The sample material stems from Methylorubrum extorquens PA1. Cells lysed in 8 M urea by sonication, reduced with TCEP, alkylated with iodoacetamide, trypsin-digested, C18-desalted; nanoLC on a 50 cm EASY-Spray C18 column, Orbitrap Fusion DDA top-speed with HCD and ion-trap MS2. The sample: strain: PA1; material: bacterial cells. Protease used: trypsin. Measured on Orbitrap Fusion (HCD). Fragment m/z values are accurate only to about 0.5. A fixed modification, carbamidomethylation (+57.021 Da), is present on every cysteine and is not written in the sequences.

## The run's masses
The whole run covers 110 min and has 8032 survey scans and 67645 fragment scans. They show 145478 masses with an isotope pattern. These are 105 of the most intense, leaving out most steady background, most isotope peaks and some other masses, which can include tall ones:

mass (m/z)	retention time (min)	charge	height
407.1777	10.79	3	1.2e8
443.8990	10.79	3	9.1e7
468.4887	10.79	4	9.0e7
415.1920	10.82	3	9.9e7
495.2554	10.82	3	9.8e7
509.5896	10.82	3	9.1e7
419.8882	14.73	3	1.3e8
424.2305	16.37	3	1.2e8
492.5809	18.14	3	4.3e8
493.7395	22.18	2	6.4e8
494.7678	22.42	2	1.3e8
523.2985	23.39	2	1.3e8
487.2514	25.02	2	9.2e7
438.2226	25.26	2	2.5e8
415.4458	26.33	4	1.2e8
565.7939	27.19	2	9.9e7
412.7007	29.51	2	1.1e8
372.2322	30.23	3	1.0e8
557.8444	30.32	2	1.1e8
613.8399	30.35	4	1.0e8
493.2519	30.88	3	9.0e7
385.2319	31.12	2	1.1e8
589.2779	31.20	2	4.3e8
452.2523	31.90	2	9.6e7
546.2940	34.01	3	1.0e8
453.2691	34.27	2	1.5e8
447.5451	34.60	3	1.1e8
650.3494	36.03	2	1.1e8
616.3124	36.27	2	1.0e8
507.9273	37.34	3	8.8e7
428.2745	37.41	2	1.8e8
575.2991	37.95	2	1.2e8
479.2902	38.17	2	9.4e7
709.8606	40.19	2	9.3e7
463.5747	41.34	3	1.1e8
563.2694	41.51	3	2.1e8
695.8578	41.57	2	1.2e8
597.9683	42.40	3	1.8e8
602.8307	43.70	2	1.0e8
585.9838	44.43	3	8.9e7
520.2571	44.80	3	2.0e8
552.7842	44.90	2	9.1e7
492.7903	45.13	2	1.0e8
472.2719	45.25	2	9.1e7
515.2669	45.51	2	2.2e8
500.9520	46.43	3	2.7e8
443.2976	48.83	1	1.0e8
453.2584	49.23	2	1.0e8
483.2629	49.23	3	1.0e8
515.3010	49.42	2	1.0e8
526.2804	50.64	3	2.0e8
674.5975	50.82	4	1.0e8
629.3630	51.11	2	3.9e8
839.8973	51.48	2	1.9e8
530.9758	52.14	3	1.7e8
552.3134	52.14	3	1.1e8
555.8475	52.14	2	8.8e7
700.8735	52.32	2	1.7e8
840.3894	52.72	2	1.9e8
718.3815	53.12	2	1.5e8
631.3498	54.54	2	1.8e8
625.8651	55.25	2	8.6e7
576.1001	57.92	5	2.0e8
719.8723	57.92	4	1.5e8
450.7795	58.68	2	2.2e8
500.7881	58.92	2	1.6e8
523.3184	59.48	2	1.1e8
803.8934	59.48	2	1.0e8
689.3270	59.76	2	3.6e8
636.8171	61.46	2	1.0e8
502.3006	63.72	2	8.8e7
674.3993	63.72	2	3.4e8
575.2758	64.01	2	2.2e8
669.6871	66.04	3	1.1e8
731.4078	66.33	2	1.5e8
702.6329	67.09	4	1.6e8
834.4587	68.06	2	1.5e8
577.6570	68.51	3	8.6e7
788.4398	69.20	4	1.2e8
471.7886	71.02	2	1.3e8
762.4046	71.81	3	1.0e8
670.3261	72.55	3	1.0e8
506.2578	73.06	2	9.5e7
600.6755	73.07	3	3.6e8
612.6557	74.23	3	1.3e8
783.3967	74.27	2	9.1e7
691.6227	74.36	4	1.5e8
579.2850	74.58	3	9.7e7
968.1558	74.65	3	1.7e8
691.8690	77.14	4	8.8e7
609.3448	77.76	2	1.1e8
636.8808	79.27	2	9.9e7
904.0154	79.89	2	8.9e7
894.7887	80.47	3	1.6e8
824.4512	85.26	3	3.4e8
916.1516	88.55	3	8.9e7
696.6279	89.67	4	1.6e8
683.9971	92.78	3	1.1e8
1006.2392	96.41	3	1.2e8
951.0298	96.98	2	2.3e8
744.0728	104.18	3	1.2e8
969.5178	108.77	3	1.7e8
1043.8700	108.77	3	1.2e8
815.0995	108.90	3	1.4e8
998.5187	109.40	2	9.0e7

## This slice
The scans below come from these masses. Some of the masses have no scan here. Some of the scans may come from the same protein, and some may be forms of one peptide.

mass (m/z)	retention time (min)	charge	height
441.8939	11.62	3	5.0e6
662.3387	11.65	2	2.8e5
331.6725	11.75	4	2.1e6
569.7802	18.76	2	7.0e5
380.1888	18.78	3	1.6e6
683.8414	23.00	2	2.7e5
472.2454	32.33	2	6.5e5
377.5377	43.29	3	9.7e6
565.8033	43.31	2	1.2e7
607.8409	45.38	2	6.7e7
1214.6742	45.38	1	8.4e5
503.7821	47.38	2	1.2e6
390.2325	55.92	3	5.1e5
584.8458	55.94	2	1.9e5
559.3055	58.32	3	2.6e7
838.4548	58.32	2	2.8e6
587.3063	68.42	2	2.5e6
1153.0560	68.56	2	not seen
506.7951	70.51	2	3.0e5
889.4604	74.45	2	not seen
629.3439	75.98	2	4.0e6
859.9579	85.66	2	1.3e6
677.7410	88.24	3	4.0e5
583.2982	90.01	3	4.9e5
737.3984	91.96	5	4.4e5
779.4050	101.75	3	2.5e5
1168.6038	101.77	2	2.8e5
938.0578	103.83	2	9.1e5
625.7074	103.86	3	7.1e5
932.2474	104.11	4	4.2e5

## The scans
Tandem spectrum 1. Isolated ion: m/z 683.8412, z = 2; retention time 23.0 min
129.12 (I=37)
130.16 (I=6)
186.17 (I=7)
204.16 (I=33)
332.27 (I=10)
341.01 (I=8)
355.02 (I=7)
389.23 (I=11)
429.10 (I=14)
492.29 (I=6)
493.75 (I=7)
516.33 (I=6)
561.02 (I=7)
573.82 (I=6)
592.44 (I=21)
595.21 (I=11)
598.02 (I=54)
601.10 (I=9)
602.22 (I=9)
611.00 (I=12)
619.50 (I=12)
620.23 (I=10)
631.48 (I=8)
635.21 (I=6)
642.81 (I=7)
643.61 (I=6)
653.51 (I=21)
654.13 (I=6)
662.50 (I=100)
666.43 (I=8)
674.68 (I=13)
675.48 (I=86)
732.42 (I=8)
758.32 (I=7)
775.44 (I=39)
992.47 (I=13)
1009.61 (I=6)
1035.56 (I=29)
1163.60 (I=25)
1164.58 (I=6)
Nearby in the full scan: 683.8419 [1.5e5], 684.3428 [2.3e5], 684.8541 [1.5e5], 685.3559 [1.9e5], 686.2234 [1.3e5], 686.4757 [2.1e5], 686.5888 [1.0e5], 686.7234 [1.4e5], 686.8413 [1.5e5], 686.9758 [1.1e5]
Peptide call: [Carbamyl]-EYRGPEPYKGK
Est. probability: 0.65
From: Large ribosomal subunit protein uL6 (rplF, A9W4S5, Methylorubrum extorquens), if the peptide is right
Peaks accounted for:
y2	204.16
y3	332.27
y5	592.44
y9^2	516.33
y10^2	598.02
b3	492.29
b6	775.44
b8	1035.56
b9	1163.60
b10^2	611.00
y1-H2O	129.12
y2-H2O	186.17
b6-NH3	758.32
p-H2O^2	674.68
b9 iso1	1164.58

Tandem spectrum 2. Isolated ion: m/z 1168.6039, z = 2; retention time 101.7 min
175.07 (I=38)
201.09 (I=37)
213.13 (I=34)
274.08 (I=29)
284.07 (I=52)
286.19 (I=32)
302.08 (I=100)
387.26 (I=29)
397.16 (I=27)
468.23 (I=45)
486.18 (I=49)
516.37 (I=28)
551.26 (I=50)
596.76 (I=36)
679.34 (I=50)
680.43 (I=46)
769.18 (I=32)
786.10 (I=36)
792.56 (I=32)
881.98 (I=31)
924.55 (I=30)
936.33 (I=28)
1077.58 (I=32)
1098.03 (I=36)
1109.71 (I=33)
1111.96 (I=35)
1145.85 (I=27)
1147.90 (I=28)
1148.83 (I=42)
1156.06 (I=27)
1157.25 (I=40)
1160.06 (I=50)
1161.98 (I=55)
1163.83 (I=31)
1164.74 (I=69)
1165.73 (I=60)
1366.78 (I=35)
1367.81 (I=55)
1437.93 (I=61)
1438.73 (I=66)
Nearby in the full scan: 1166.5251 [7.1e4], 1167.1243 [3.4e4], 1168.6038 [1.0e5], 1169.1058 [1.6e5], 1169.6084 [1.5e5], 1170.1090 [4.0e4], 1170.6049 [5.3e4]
Peptide call: AETLAQTALADSSGLDLYELVR
Est. probability: 0.99
From: Methyl-accepting chemotaxis sensory transducer (Mchl_2869, B7KQE4, Methylorubrum extorquens)
Peaks accounted for:
y1	175.07
y3	387.26
y4	516.37
y5	679.34
y6	792.56
y9	1077.58
y10	1164.74
y12	1366.78
b2	201.09
b3	302.08
b5	486.18
b3-H2O	284.07
b4-H2O	397.16
b5-H2O	468.23
a3 or y2	274.08
y10 iso1	1165.73

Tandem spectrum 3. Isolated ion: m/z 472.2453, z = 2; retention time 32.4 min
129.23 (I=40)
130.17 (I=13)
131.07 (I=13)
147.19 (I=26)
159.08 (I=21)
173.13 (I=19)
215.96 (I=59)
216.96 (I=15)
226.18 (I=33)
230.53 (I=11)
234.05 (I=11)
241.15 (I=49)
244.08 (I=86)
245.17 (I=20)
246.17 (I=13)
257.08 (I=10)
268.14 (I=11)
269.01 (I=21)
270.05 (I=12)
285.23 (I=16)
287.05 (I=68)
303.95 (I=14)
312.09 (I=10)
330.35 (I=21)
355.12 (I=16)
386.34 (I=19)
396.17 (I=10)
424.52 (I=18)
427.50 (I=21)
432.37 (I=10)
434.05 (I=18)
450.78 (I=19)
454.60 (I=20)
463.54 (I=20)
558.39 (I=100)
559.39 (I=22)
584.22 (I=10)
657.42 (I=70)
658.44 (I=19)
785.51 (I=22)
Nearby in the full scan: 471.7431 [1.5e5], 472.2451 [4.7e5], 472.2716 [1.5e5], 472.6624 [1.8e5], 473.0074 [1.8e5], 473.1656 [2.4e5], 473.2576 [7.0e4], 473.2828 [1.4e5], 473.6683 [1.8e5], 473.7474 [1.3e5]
Peptide call: [Carbamyl]-DGAVSVQPK
Est. probability: 0.80
From: Large ribosomal subunit protein uL6 (rplF, A9W4S5, Methylorubrum extorquens), if the peptide is right
Peaks accounted for:
y1	147.19
y2	244.08
y5	558.39
y6	657.42
y8	785.51
b1	159.08
b2	215.96
b3	287.05
b4	386.34
y1-H2O	129.23
y2-H2O	226.18
p-H2O^2	463.54
y5 iso1	559.39
y6 iso1	658.44

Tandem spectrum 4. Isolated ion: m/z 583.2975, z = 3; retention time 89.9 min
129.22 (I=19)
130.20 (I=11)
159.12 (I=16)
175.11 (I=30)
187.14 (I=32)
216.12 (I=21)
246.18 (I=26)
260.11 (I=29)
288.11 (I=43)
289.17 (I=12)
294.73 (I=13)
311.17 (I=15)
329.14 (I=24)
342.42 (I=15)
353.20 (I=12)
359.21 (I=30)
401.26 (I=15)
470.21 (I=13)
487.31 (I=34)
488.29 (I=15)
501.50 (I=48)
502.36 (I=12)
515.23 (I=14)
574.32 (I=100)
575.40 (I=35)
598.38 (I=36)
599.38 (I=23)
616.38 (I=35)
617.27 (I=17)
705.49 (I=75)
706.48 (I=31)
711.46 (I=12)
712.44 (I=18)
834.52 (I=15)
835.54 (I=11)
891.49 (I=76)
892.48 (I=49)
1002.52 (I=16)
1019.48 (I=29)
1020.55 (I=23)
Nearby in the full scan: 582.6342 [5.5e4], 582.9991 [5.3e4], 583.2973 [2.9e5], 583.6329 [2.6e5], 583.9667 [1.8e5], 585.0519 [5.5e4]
Peptide call: TWLNTLQGEMSQIAR
Est. probability: 0.99
From: Methyl-accepting chemotaxis sensory transducer (Mchl_2869, B7KQE4, Methylorubrum extorquens)
Peaks accounted for:
y1	175.11
y2	246.18
y3	359.21
y4	487.31
y5	574.32
y6	705.49
y6^2	353.20
y7	834.52
y8	891.49
y9	1019.48
b2	288.11
b3	401.26
b4	515.23
b5	616.38
y4-NH3	470.21
b5-H2O	598.38
b6-H2O	711.46
b6-NH3	712.44
a2	260.11
immonium W	159.12
y5 iso1	575.40
y6 iso1	706.48
y8 iso1	892.48
y9 iso1	1020.55

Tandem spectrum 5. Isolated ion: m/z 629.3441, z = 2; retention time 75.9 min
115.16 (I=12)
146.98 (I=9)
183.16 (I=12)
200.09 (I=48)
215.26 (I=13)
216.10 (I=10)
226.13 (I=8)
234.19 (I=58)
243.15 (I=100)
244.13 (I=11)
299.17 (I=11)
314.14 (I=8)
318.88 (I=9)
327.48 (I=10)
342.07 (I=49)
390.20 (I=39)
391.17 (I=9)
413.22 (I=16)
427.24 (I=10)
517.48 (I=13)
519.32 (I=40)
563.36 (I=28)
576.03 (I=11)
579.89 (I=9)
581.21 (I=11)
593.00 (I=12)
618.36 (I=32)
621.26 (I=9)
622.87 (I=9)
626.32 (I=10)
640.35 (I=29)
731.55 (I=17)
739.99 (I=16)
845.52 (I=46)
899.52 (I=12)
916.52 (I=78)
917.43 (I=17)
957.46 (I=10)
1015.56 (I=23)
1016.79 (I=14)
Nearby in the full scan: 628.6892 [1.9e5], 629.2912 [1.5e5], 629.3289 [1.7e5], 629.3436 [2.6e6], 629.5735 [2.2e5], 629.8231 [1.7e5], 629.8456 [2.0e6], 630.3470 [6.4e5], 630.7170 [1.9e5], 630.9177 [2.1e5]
Peptide call: [Carbamyl]-AQVANLVEGVSK
Est. probability: 0.85
From: Large ribosomal subunit protein uL6 (rplF, A9W4S5, Methylorubrum extorquens)
Peaks accounted for:
y2	234.19
y4	390.20
y5	519.32
y6	618.36
y7	731.55
y8	845.52
y9	916.52
y10	1015.56
b1	115.16
b2	243.15
b3	342.07
b4	413.22
b6	640.35
y9-NH3	899.52
y11-H2O^2	563.36
b2-NH3	226.13
a2	215.26
a3	314.14
y4 iso1	391.17
y9 iso1	917.43

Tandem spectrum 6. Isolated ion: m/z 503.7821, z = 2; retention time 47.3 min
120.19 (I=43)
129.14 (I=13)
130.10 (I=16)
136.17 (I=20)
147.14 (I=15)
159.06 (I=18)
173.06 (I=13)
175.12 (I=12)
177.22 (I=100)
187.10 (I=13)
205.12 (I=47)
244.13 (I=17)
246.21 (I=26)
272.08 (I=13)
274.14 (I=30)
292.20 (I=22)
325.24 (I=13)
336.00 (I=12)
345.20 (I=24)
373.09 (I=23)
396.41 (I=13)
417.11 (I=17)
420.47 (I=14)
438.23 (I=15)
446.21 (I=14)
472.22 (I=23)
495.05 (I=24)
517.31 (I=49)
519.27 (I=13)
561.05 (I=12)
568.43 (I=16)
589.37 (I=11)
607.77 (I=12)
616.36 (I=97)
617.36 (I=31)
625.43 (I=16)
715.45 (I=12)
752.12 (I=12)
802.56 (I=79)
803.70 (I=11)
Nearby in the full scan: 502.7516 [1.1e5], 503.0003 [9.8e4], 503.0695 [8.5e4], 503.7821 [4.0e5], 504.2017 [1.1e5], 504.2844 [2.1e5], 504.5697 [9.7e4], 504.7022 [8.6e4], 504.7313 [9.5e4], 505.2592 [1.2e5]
Peptide call: GFSVVAAEVK
Est. probability: 0.99
From: Methyl-accepting chemotaxis sensory transducer (Mchl_2869, B7KQE4, Methylorubrum extorquens)
Peaks accounted for:
y1	147.14
y2	246.21
y4	446.21
y5	517.31
y6	616.36
y7	715.45
y8	802.56
b2	205.12
b3	292.20
y1-H2O	129.14
y1-NH3	130.10
b2-H2O	187.10
b3-H2O	274.14
b5-H2O	472.22
a2	177.22
p-H2O^2	495.05
immonium F	120.19
y6 iso1	617.36
y8 iso1	803.70

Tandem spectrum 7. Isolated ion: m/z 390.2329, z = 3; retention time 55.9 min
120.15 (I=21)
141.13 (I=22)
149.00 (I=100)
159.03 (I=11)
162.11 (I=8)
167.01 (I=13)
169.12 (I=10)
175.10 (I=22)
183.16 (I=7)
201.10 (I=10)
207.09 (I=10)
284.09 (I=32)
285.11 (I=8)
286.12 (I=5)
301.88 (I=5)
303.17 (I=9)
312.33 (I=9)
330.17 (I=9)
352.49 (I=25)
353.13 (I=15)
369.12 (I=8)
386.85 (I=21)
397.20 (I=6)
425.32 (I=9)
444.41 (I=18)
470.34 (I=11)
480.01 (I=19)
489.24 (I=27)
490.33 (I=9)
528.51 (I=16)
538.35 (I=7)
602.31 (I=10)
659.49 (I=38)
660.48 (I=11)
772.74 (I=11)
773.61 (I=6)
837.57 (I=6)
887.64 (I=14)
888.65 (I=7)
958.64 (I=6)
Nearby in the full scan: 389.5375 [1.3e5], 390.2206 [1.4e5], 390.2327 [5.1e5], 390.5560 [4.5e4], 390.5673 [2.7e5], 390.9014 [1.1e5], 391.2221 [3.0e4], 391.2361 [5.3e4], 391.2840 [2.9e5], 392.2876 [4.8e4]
Peptide call: LPADLGLWKR
Est. probability: 0.99
From: Methyl-accepting chemotaxis sensory transducer (Mchl_2869, B7KQE4, Methylorubrum extorquens)
Peaks accounted for:
y1	175.10
y2	303.17
y3	489.24
y4	602.31
y4^2	301.88
y5	659.49
y5^2	330.17
y6	772.74
y6^2	386.85
y7	887.64
y7^2	444.41
y8	958.64
y8^2	480.01
y9^2	528.51
b4	397.20
b6^2	284.09
a2	183.16
immonium W	159.03
y3 iso1	490.33
y5 iso1	660.48
y6 iso1	773.61
y7 iso1	888.65

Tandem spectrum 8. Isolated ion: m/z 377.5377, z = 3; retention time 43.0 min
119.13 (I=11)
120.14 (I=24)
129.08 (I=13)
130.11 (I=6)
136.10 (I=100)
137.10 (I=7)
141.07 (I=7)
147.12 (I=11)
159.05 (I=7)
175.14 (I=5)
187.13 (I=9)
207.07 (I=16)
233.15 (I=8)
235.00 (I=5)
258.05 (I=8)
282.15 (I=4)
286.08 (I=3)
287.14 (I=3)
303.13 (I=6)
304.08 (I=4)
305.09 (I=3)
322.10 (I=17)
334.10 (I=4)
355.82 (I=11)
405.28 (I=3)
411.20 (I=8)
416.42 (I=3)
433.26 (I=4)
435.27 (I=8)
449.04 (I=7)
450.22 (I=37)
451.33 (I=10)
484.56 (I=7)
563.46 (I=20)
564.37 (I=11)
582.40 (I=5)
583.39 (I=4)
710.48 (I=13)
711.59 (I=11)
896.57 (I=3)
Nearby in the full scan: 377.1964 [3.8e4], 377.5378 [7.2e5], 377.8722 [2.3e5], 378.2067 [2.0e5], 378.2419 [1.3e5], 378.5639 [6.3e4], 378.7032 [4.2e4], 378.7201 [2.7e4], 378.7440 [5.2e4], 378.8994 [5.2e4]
Peptide call: YAGEFIFRK
Est. probability: 0.99
From: Large ribosomal subunit protein uL6 (rplF, A9W4S5, Methylorubrum extorquens)
Peaks accounted for:
y1	147.12
y2	303.13
y3	450.22
y4	563.46
y4^2	282.15
y5	710.48
y5^2	355.82
y7	896.57
y7^2	449.04
b2	235.00
y1-H2O	129.08
y3-NH3	433.26
a2	207.07
immonium F	120.14
immonium Y	136.10
y3 iso1	451.33

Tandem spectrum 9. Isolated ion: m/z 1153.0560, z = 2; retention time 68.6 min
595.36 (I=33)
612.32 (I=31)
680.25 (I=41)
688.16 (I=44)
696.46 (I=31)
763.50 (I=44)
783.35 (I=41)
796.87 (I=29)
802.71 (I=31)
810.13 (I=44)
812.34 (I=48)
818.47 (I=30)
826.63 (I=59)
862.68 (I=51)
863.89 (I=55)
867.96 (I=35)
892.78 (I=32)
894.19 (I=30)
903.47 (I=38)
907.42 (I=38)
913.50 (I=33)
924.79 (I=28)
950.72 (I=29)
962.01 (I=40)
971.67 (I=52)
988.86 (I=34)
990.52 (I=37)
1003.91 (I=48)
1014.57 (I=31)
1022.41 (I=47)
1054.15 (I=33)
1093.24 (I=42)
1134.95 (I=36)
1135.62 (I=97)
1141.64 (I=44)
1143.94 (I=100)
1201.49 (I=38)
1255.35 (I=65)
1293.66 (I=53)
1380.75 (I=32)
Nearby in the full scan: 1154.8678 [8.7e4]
Peptide call: ALAQNNWDVGTPAYQAANAAMK
Est. probability: 0.60
From: Methyl-accepting chemotaxis sensory transducer (Mchl_2869, B7KQE4, Methylorubrum extorquens), if the peptide is right
Peaks accounted for:
y11	1135.62
y13	1293.66
b6	612.32
b8	913.50
p-H2O^2	1143.94

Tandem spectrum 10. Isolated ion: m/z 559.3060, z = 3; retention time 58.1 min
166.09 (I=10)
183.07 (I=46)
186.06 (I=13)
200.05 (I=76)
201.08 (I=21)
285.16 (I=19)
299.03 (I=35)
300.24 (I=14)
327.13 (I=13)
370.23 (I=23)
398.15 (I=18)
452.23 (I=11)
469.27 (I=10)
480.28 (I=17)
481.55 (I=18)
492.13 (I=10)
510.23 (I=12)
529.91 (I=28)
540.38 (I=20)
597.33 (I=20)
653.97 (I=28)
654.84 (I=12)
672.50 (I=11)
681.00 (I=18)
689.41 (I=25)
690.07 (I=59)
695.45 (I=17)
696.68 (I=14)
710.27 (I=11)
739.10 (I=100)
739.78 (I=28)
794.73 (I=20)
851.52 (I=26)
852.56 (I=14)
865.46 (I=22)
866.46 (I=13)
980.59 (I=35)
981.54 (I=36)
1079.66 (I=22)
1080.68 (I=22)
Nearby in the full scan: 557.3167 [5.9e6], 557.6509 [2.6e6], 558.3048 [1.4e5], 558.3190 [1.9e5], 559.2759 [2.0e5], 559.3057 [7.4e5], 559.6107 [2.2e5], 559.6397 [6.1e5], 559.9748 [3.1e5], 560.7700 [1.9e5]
Peptide call: AQVANLVEGVSKGFEK
Est. probability: 0.99
From: Large ribosomal subunit protein uL6 (rplF, A9W4S5, Methylorubrum extorquens)
Peaks accounted for:
y4	480.28
y6	695.45
y8	851.52
y9	980.59
y10	1079.66
y10^2	540.38
y12^2	653.97
y13^2	689.41
y14^2	739.10
b2	200.05
b4	370.23
b6	597.33
b10	981.54
b2-NH3	183.07
b9-NH3	865.46
b3 or b6^2	299.03
y8 iso1	852.56
b9-NH3 iso1	866.46

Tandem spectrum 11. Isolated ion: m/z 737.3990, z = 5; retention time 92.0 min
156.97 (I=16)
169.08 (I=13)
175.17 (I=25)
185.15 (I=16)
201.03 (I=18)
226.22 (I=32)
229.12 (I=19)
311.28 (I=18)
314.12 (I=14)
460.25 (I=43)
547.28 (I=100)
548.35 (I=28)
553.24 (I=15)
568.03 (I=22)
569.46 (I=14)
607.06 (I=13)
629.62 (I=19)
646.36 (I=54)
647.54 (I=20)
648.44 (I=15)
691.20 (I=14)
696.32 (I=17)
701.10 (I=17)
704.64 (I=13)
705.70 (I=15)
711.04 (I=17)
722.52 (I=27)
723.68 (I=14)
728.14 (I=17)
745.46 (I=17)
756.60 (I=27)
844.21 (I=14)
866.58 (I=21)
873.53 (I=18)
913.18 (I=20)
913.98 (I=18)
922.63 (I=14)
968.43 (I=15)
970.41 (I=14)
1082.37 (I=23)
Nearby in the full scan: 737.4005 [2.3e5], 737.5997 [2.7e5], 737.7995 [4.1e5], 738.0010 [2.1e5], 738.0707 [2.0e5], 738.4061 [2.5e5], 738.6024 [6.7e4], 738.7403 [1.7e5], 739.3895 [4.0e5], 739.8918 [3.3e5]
Peptide call: LSLGYSHDIEYEIPAGITIVTPKPTEIVVSGIDR
Est. probability: 0.90
From: Large ribosomal subunit protein uL6 (rplF, A9W4S5, Methylorubrum extorquens)
Peaks accounted for:
y1	175.17
y4	460.25
y5	547.28
y6	646.36
y7	745.46
y14^2	756.60
y17^2	913.18
y21^2	1082.37
b2	201.03
b3	314.12
b6^2	311.28
b9-H2O	968.43
b16^2 or b8	873.53
y5 iso1	548.35
y6 iso1	647.54

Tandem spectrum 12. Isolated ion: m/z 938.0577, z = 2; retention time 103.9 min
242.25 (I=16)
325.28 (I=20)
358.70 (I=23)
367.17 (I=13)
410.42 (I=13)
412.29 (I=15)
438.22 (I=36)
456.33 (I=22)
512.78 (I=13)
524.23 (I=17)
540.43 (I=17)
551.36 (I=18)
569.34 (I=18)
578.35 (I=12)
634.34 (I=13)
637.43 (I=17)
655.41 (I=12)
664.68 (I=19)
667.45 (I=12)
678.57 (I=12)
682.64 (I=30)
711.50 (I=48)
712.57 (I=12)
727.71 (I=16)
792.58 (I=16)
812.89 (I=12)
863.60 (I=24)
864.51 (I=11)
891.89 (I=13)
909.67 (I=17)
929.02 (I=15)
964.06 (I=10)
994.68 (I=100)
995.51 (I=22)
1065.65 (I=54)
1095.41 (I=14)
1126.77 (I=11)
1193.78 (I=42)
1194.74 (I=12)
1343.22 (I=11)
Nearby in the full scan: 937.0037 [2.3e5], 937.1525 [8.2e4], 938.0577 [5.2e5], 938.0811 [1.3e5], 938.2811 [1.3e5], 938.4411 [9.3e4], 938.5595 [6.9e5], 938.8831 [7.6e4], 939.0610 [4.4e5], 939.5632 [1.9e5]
Peptide call: GLATILLGAAPADPAAAILR
Est. probability: 0.90
From: Methyl-accepting chemotaxis sensory transducer (Mchl_2869, B7KQE4, Methylorubrum extorquens)
Peaks accounted for:
y7	711.50
y10	994.68
y11	1065.65
y13	1193.78
y19^2	909.67
b3	242.25
b5	456.33
b6	569.34
b7	682.64
b4-H2O	325.28
b5-H2O	438.22
b6-H2O	551.36
b9-H2O	792.58
b10-H2O	863.60
p-H2O^2	929.02
y7 iso1	712.57
b10-H2O iso1	864.51
y10 iso1	995.51
y13 iso1	1194.74

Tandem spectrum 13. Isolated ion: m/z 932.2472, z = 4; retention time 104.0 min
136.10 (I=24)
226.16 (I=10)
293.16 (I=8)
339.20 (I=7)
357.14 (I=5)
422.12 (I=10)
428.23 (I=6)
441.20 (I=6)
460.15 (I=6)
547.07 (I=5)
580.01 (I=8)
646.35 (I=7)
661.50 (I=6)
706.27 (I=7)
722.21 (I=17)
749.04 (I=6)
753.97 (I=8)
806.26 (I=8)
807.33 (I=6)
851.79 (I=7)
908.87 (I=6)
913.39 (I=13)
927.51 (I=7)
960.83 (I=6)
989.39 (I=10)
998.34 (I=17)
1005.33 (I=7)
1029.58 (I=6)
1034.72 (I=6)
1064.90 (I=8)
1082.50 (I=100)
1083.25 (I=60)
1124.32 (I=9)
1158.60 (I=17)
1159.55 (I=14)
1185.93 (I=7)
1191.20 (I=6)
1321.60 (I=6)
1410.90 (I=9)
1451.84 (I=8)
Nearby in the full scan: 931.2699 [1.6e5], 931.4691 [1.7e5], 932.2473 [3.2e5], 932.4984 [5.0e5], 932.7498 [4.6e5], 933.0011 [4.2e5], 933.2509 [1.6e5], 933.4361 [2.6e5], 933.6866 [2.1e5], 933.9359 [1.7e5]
Peptide call: [Carbamyl]-LSLGYSHDIEYEIPAGITIVTPKPTEIVVSGIDR
Est. probability: 0.35
From: Large ribosomal subunit protein uL6 (rplF, A9W4S5, Methylorubrum extorquens), if the peptide is right
Peaks accounted for:
y4	460.15
y11	1185.93
y13	1410.90
y13^2	706.27
y15^2	806.26
y17^2	913.39
y19^2	998.34
y21^2	1082.50
y21^3	722.21
y31^3	1124.32
b3	357.14
b9	1029.58
b10	1158.60
b10^2	580.01
b11	1321.60
b11^2	661.50
y18-H2O^2	960.83
y19-H2O^2	989.39
b2-H2O	226.16
b3-H2O	339.20
immonium Y	136.10
b10 iso1	1159.55

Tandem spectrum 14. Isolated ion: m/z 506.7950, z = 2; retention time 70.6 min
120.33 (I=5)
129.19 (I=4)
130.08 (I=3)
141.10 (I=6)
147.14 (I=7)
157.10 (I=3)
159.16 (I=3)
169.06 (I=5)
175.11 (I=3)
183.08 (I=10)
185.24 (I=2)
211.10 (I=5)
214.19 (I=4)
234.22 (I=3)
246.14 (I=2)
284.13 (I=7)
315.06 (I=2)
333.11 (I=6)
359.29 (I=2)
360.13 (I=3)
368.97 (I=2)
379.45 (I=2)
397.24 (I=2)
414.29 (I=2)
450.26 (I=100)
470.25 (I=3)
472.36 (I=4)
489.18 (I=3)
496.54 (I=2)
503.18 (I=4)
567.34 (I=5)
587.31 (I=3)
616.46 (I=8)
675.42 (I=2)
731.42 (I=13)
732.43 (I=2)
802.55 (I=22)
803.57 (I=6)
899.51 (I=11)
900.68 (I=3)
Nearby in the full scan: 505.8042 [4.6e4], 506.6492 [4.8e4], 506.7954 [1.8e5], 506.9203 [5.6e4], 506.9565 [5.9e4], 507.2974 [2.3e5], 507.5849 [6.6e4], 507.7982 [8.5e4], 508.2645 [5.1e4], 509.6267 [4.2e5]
Against scan 7, the neutral mass is about 156.10 Da lighter. Recurring here: that scan's b4. Moved by the same mass: that scan's y2 to 147.14 (y1 here), y3 to 333.11 (y2 here), y5 to 503.18 (y4 here), y6 to 616.46 (y5 here), y7 to 731.42 (y6 here).
Peptide call: LPADLGLWK
Est. probability: 0.99
From: Methyl-accepting chemotaxis sensory transducer (Mchl_2869, B7KQE4, Methylorubrum extorquens)
Peaks accounted for:
y1	147.14
y2	333.11
y4	503.18
y5	616.46
y6	731.42
y7	802.55
y8	899.51
y8^2	450.26
b2	211.10
b4	397.24
b6	567.34
y1-H2O	129.19
a2	183.08
immonium W	159.16
y6 iso1	732.43
y7 iso1	803.57
y8 iso1	900.68

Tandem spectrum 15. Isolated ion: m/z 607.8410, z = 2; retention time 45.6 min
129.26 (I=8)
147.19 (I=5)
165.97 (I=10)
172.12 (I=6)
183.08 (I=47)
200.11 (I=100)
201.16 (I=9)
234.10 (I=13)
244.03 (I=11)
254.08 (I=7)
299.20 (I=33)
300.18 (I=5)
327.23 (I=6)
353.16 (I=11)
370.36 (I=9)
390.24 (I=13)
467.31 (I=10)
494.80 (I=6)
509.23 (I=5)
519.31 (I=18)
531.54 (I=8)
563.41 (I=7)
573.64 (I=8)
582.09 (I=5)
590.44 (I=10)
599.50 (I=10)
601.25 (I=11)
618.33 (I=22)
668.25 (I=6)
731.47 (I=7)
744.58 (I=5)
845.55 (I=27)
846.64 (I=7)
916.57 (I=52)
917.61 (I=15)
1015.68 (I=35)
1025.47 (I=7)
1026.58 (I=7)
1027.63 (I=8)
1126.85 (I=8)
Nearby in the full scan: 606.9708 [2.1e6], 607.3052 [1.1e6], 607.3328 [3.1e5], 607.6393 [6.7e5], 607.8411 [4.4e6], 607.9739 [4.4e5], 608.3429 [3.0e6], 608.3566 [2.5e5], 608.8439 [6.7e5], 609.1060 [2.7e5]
Relative to scan 5, the neutral mass is about 43.01 Da lighter. Recurring here: that scan's y2, y4, y5, y6, y7, y8, y9 and y10. Shifted by that mass: scan 5's b2 to 200.11, b3 to 299.20, b4 to 370.36.
Peptide call: AQVANLVEGVSK
Est. probability: 0.99
From: Large ribosomal subunit protein uL6 (rplF, A9W4S5, Methylorubrum extorquens)
Peaks accounted for:
y1	147.19
y2	234.10
y4	390.24
y5	519.31
y6	618.33
y7	731.47
y8	845.55
y9	916.57
y10	1015.68
b2	200.11
b3	299.20
b4	370.36
y1-H2O	129.26
y6-NH3	601.25
y11-H2O^2	563.41
b2-NH3	183.08
b4-NH3	353.16
b5-NH3	467.31
a2	172.12
y8 iso1	846.64
y9 iso1	917.61

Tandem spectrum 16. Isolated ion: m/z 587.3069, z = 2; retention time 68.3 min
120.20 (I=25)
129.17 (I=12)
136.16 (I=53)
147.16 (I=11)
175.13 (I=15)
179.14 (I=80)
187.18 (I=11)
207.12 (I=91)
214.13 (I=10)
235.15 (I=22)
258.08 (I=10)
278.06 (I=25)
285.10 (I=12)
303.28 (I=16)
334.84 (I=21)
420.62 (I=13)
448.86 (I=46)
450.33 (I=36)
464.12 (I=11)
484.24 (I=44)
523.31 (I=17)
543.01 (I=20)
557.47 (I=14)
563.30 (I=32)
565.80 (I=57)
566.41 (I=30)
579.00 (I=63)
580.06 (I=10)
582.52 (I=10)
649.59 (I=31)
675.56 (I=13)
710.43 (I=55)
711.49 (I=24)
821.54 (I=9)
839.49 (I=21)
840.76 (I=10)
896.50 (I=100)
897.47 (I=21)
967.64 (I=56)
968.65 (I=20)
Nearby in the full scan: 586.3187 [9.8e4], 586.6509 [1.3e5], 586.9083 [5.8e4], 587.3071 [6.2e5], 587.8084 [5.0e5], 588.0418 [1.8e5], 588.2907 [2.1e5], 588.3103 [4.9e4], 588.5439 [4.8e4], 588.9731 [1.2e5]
Against scan 8, this peptide measures about 43.01 Da heavier. The peaks in common include that scan's y1, y2, y3, y4, y5, y7 and y7^2. Shifted by that mass: that scan's b2 to 278.06.
Peptide call: [Carbamyl]-YAGEFIFRK
Est. probability: 0.90
From: Large ribosomal subunit protein uL6 (rplF, A9W4S5, Methylorubrum extorquens)
Peaks accounted for:
y1	147.16
y2	303.28
y3	450.33
y4	563.30
y5	710.43
y6	839.49
y6^2	420.62
y7	896.50
y7^2	448.86
y8	967.64
y8^2	484.24
b1	207.12
b2	278.06
b4	464.12
y1-H2O	129.17
y2-H2O	285.10
y6-H2O	821.54
a1	179.14
immonium F	120.20
immonium Y	136.16
y5 iso1	711.49
y7 iso1	897.47
y8 iso1	968.65

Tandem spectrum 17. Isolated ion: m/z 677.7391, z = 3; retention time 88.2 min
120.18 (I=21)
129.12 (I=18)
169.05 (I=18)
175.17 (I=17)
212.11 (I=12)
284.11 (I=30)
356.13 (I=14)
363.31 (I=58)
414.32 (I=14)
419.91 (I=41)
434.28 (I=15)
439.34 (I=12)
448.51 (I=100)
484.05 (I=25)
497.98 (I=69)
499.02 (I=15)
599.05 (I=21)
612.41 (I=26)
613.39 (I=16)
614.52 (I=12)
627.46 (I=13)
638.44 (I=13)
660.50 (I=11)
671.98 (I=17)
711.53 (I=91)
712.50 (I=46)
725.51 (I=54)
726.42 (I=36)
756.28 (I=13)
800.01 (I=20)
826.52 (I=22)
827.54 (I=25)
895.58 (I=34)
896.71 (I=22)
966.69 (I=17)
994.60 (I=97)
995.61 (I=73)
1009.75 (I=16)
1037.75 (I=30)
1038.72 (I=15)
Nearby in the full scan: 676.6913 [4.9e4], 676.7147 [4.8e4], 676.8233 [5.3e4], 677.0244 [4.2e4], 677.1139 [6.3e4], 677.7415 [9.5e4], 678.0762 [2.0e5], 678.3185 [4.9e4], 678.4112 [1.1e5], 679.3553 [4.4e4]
Compared with scan 12, the neutral mass is about 156.09 Da heavier. Shared peaks include that scan's y7 and y10. Moved by the same mass: that scan's b5 to 612.41 (b6 here), b6 to 725.51 (b7 here).
Peptide call: RGLATILLGAAPADPAAAILR
Est. probability: 0.99
From: Methyl-accepting chemotaxis sensory transducer (Mchl_2869, B7KQE4, Methylorubrum extorquens)
Peaks accounted for:
y1	175.17
y7	711.53
y8	826.52
y10	994.60
y10^2	497.98
b6	612.41
b7	725.51
b7^2	363.31
b8^2	419.91
b9	895.58
b9^2	448.51
b10	966.69
b10^2	484.05
b11	1037.75
a1	129.12
p-H2O^3	671.98
y7 iso1	712.50
b9 iso1	896.71
y10 iso1	995.61
b11 iso1	1038.72

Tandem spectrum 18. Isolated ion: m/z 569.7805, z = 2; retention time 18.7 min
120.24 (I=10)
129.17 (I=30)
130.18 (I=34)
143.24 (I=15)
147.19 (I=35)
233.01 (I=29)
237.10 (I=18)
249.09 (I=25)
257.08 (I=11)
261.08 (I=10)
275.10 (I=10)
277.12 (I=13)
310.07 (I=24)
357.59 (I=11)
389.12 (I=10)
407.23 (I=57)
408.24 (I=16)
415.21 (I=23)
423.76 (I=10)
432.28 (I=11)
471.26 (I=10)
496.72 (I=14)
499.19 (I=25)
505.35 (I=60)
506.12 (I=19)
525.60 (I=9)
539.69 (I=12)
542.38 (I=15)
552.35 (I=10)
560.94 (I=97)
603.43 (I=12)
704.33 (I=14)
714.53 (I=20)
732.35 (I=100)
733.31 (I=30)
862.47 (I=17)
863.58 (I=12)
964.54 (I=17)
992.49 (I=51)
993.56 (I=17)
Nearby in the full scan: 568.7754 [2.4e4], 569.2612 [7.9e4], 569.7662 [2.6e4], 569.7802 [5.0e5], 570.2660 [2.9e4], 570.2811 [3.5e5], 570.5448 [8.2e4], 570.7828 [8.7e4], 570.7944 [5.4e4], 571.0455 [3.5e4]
Peptide call: EYRGPEPYK
Est. probability: 0.99
From: Large ribosomal subunit protein uL6 (rplF, A9W4S5, Methylorubrum extorquens)
Peaks accounted for:
y1	147.19
y2	310.07
y3	407.23
y7^2	423.76
y8^2	505.35
b5	603.43
b6	732.35
b8	992.49
y1-H2O	129.17
y1-NH3	130.18
y3-H2O	389.12
b2-H2O	275.10
b3-NH3	432.28
p-H2O^2	560.94
y3 iso1	408.24
b6 iso1	733.31
b8 iso1	993.56

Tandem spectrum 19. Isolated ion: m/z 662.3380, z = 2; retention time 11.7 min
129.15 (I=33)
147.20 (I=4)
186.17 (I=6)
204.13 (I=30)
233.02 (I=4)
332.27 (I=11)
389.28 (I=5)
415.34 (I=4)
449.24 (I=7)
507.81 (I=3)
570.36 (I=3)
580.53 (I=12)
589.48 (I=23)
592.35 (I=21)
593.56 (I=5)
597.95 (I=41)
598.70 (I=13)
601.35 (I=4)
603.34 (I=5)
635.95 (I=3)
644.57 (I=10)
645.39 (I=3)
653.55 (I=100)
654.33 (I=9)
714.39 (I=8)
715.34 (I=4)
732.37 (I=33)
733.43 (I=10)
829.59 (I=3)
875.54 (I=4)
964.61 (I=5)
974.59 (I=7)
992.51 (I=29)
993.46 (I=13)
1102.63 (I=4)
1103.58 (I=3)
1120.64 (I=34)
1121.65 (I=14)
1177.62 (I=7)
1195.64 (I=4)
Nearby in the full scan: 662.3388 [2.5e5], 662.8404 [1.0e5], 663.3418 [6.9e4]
Compared with scan 18, this peptide measures about 185.12 Da heavier. The peaks in common include that scan's b5, b6, b8 and y1. Shifted by that mass, divided by the ion's charge: that scan's y3 to 592.35 (y5 here), y8^2 to 597.95 (y10^2 here).
Peptide call: EYRGPEPYKGK
Est. probability: 0.99
From: Large ribosomal subunit protein uL6 (rplF, A9W4S5, Methylorubrum extorquens)
Peaks accounted for:
y1	147.20
y2	204.13
y3	332.27
y5	592.35
y8	875.54
y10^2	597.95
b3	449.24
b5	603.34
b6	732.37
b7	829.59
b7^2	415.34
b8	992.51
b9	1120.64
y1-H2O	129.15
y2-H2O	186.17
b6-H2O	714.39
b8-H2O	974.59
b9-H2O	1102.63
b10-H2O^2	580.53
p-H2O^2	653.55
b6 iso1	733.43
b8 iso1	993.46
b9 iso1	1121.65

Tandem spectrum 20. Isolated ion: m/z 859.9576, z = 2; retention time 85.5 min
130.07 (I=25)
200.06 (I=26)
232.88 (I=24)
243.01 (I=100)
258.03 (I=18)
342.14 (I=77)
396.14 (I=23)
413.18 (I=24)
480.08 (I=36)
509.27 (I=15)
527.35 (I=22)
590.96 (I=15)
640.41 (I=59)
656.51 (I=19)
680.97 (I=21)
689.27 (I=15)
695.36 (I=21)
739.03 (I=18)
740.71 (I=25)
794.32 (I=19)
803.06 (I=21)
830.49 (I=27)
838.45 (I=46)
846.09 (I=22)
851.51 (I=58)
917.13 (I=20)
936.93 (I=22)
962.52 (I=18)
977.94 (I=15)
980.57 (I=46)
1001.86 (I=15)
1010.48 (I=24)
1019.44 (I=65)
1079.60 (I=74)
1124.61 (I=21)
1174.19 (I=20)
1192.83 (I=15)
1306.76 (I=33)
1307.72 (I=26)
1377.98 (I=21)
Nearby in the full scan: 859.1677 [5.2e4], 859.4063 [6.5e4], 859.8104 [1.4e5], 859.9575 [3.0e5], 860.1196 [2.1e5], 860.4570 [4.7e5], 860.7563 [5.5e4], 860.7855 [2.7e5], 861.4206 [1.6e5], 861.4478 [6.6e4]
Relative to scan 10, this peptide measures about 43.00 Da heavier. Recurring here: that scan's y4, y6, y8, y9, y10, y13^2 and y14^2. Moved by the same mass: scan 10's b2 to 243.01, b4 to 413.18, b6 to 640.41.
Peptide call: [Carbamyl]-AQVANLVEGVSKGFEK
Est. probability: 0.85
From: Large ribosomal subunit protein uL6 (rplF, A9W4S5, Methylorubrum extorquens)
Peaks accounted for:
y4	480.08
y6	695.36
y7	794.32
y8	851.51
y9	980.57
y10	1079.60
y11	1192.83
y12	1306.76
y13	1377.98
y13^2	689.27
y14^2	739.03
y15^2	803.06
b2	243.01
b3	342.14
b4	413.18
b5	527.35
b6	640.41
y1-NH3	130.07
y9-H2O	962.52
b4-NH3	396.14
b5-H2O	509.27
y12 iso1	1307.72

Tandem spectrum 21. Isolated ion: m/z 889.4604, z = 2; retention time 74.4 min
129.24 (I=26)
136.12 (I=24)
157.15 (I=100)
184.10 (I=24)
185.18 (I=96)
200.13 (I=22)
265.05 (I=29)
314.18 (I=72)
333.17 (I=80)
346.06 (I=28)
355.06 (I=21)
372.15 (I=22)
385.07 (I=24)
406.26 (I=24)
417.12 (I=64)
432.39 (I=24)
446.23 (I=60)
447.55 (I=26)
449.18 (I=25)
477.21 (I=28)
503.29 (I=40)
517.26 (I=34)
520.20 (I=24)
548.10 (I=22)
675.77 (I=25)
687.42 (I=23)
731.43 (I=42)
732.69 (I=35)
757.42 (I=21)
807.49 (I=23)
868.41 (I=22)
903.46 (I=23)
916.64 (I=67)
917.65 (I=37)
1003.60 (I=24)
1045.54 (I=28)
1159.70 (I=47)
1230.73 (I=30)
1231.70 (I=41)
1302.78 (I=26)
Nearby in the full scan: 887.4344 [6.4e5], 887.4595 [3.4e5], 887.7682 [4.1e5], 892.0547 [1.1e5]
Peptide call: ALEYAADQGQTLALWK
Est. probability: 0.99
From: Exopolysaccharide biosynthesis protein (BK022_16795, A0A1S1NYF2, Methylorubrum extorquens)
Peaks accounted for:
y2	333.17
y3	446.23
y4	517.26
y6	731.43
y8	916.64
y10	1159.70
y11	1230.73
y13^2	732.69
b2	185.18
b3	314.18
b4	477.21
a2	157.15
a4	449.18
a5	520.20
immonium Y	136.12
y8 iso1	917.65

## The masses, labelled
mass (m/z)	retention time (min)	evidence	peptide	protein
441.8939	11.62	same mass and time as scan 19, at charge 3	EYRGPEPYKGK	rplF
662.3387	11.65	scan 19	EYRGPEPYKGK	rplF
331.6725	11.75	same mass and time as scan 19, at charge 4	EYRGPEPYKGK	rplF
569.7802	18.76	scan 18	EYRGPEPYK	rplF
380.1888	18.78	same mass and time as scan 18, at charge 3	EYRGPEPYK	rplF
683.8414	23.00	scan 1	[Carbamyl]-EYRGPEPYKGK (uncertain)	rplF, if the peptide is right
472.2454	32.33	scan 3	[Carbamyl]-DGAVSVQPK (uncertain)	rplF, if the peptide is right
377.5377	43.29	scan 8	YAGEFIFRK	rplF
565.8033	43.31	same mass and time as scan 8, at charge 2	YAGEFIFRK	rplF
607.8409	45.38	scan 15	AQVANLVEGVSK	rplF
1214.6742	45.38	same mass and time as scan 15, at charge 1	AQVANLVEGVSK	rplF
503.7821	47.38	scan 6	GFSVVAAEVK	Methyl-accepting chemotaxis sensory transducer (B7KQE4)
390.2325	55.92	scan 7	LPADLGLWKR	Methyl-accepting chemotaxis sensory transducer (B7KQE4)
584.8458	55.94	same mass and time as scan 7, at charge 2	LPADLGLWKR	Methyl-accepting chemotaxis sensory transducer (B7KQE4)
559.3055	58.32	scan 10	AQVANLVEGVSKGFEK	rplF
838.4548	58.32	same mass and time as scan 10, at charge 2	AQVANLVEGVSKGFEK	rplF
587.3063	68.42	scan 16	[Carbamyl]-YAGEFIFRK	rplF
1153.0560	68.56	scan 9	ALAQNNWDVGTPAYQAANAAMK (uncertain)	Methyl-accepting chemotaxis sensory transducer (B7KQE4), if the peptide is right
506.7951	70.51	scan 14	LPADLGLWK	Methyl-accepting chemotaxis sensory transducer (B7KQE4)
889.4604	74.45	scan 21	ALEYAADQGQTLALWK	Exopolysaccharide biosynthesis protein (A0A1S1NYF2)
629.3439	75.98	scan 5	[Carbamyl]-AQVANLVEGVSK	rplF
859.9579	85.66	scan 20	[Carbamyl]-AQVANLVEGVSKGFEK	rplF
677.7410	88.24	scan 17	RGLATILLGAAPADPAAAILR	Methyl-accepting chemotaxis sensory transducer (B7KQE4)
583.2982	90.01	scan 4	TWLNTLQGEMSQIAR	Methyl-accepting chemotaxis sensory transducer (B7KQE4)
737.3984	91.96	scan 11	LSLGYSHDIEYEIPAGITIVTPKPTEIVVSGIDR	rplF
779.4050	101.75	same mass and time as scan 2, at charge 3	AETLAQTALADSSGLDLYELVR	Methyl-accepting chemotaxis sensory transducer (B7KQE4)
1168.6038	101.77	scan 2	AETLAQTALADSSGLDLYELVR	Methyl-accepting chemotaxis sensory transducer (B7KQE4)
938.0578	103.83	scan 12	GLATILLGAAPADPAAAILR	Methyl-accepting chemotaxis sensory transducer (B7KQE4)
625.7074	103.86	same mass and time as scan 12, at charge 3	GLATILLGAAPADPAAAILR	Methyl-accepting chemotaxis sensory transducer (B7KQE4)
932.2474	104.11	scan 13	[Carbamyl]-LSLGYSHDIEYEIPAGITIVTPKPTEIVVSGIDR (only a guess)	rplF, if the peptide is right

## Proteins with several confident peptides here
- Scans 2, 4, 6, 7, 12, 14 and 17: 7 peptides of Methyl-accepting chemotaxis sensory transducer (Mchl_2869, B7KQE4, Methylorubrum extorquens). These scans cover residues 211-220, 235-249 and 331-382 of its 457 residues. Scan 9 may belong here too.
- Scans 5, 8, 10, 11, 15, 16, 18, 19 and 20: 6 peptides of Large ribosomal subunit protein uL6 (rplF, A9W4S5, Methylorubrum extorquens). These scans cover residues 70-85, 105-138, 150-160 and 164-172 of its 177 residues. Scans 1, 3 and 13 may belong here too.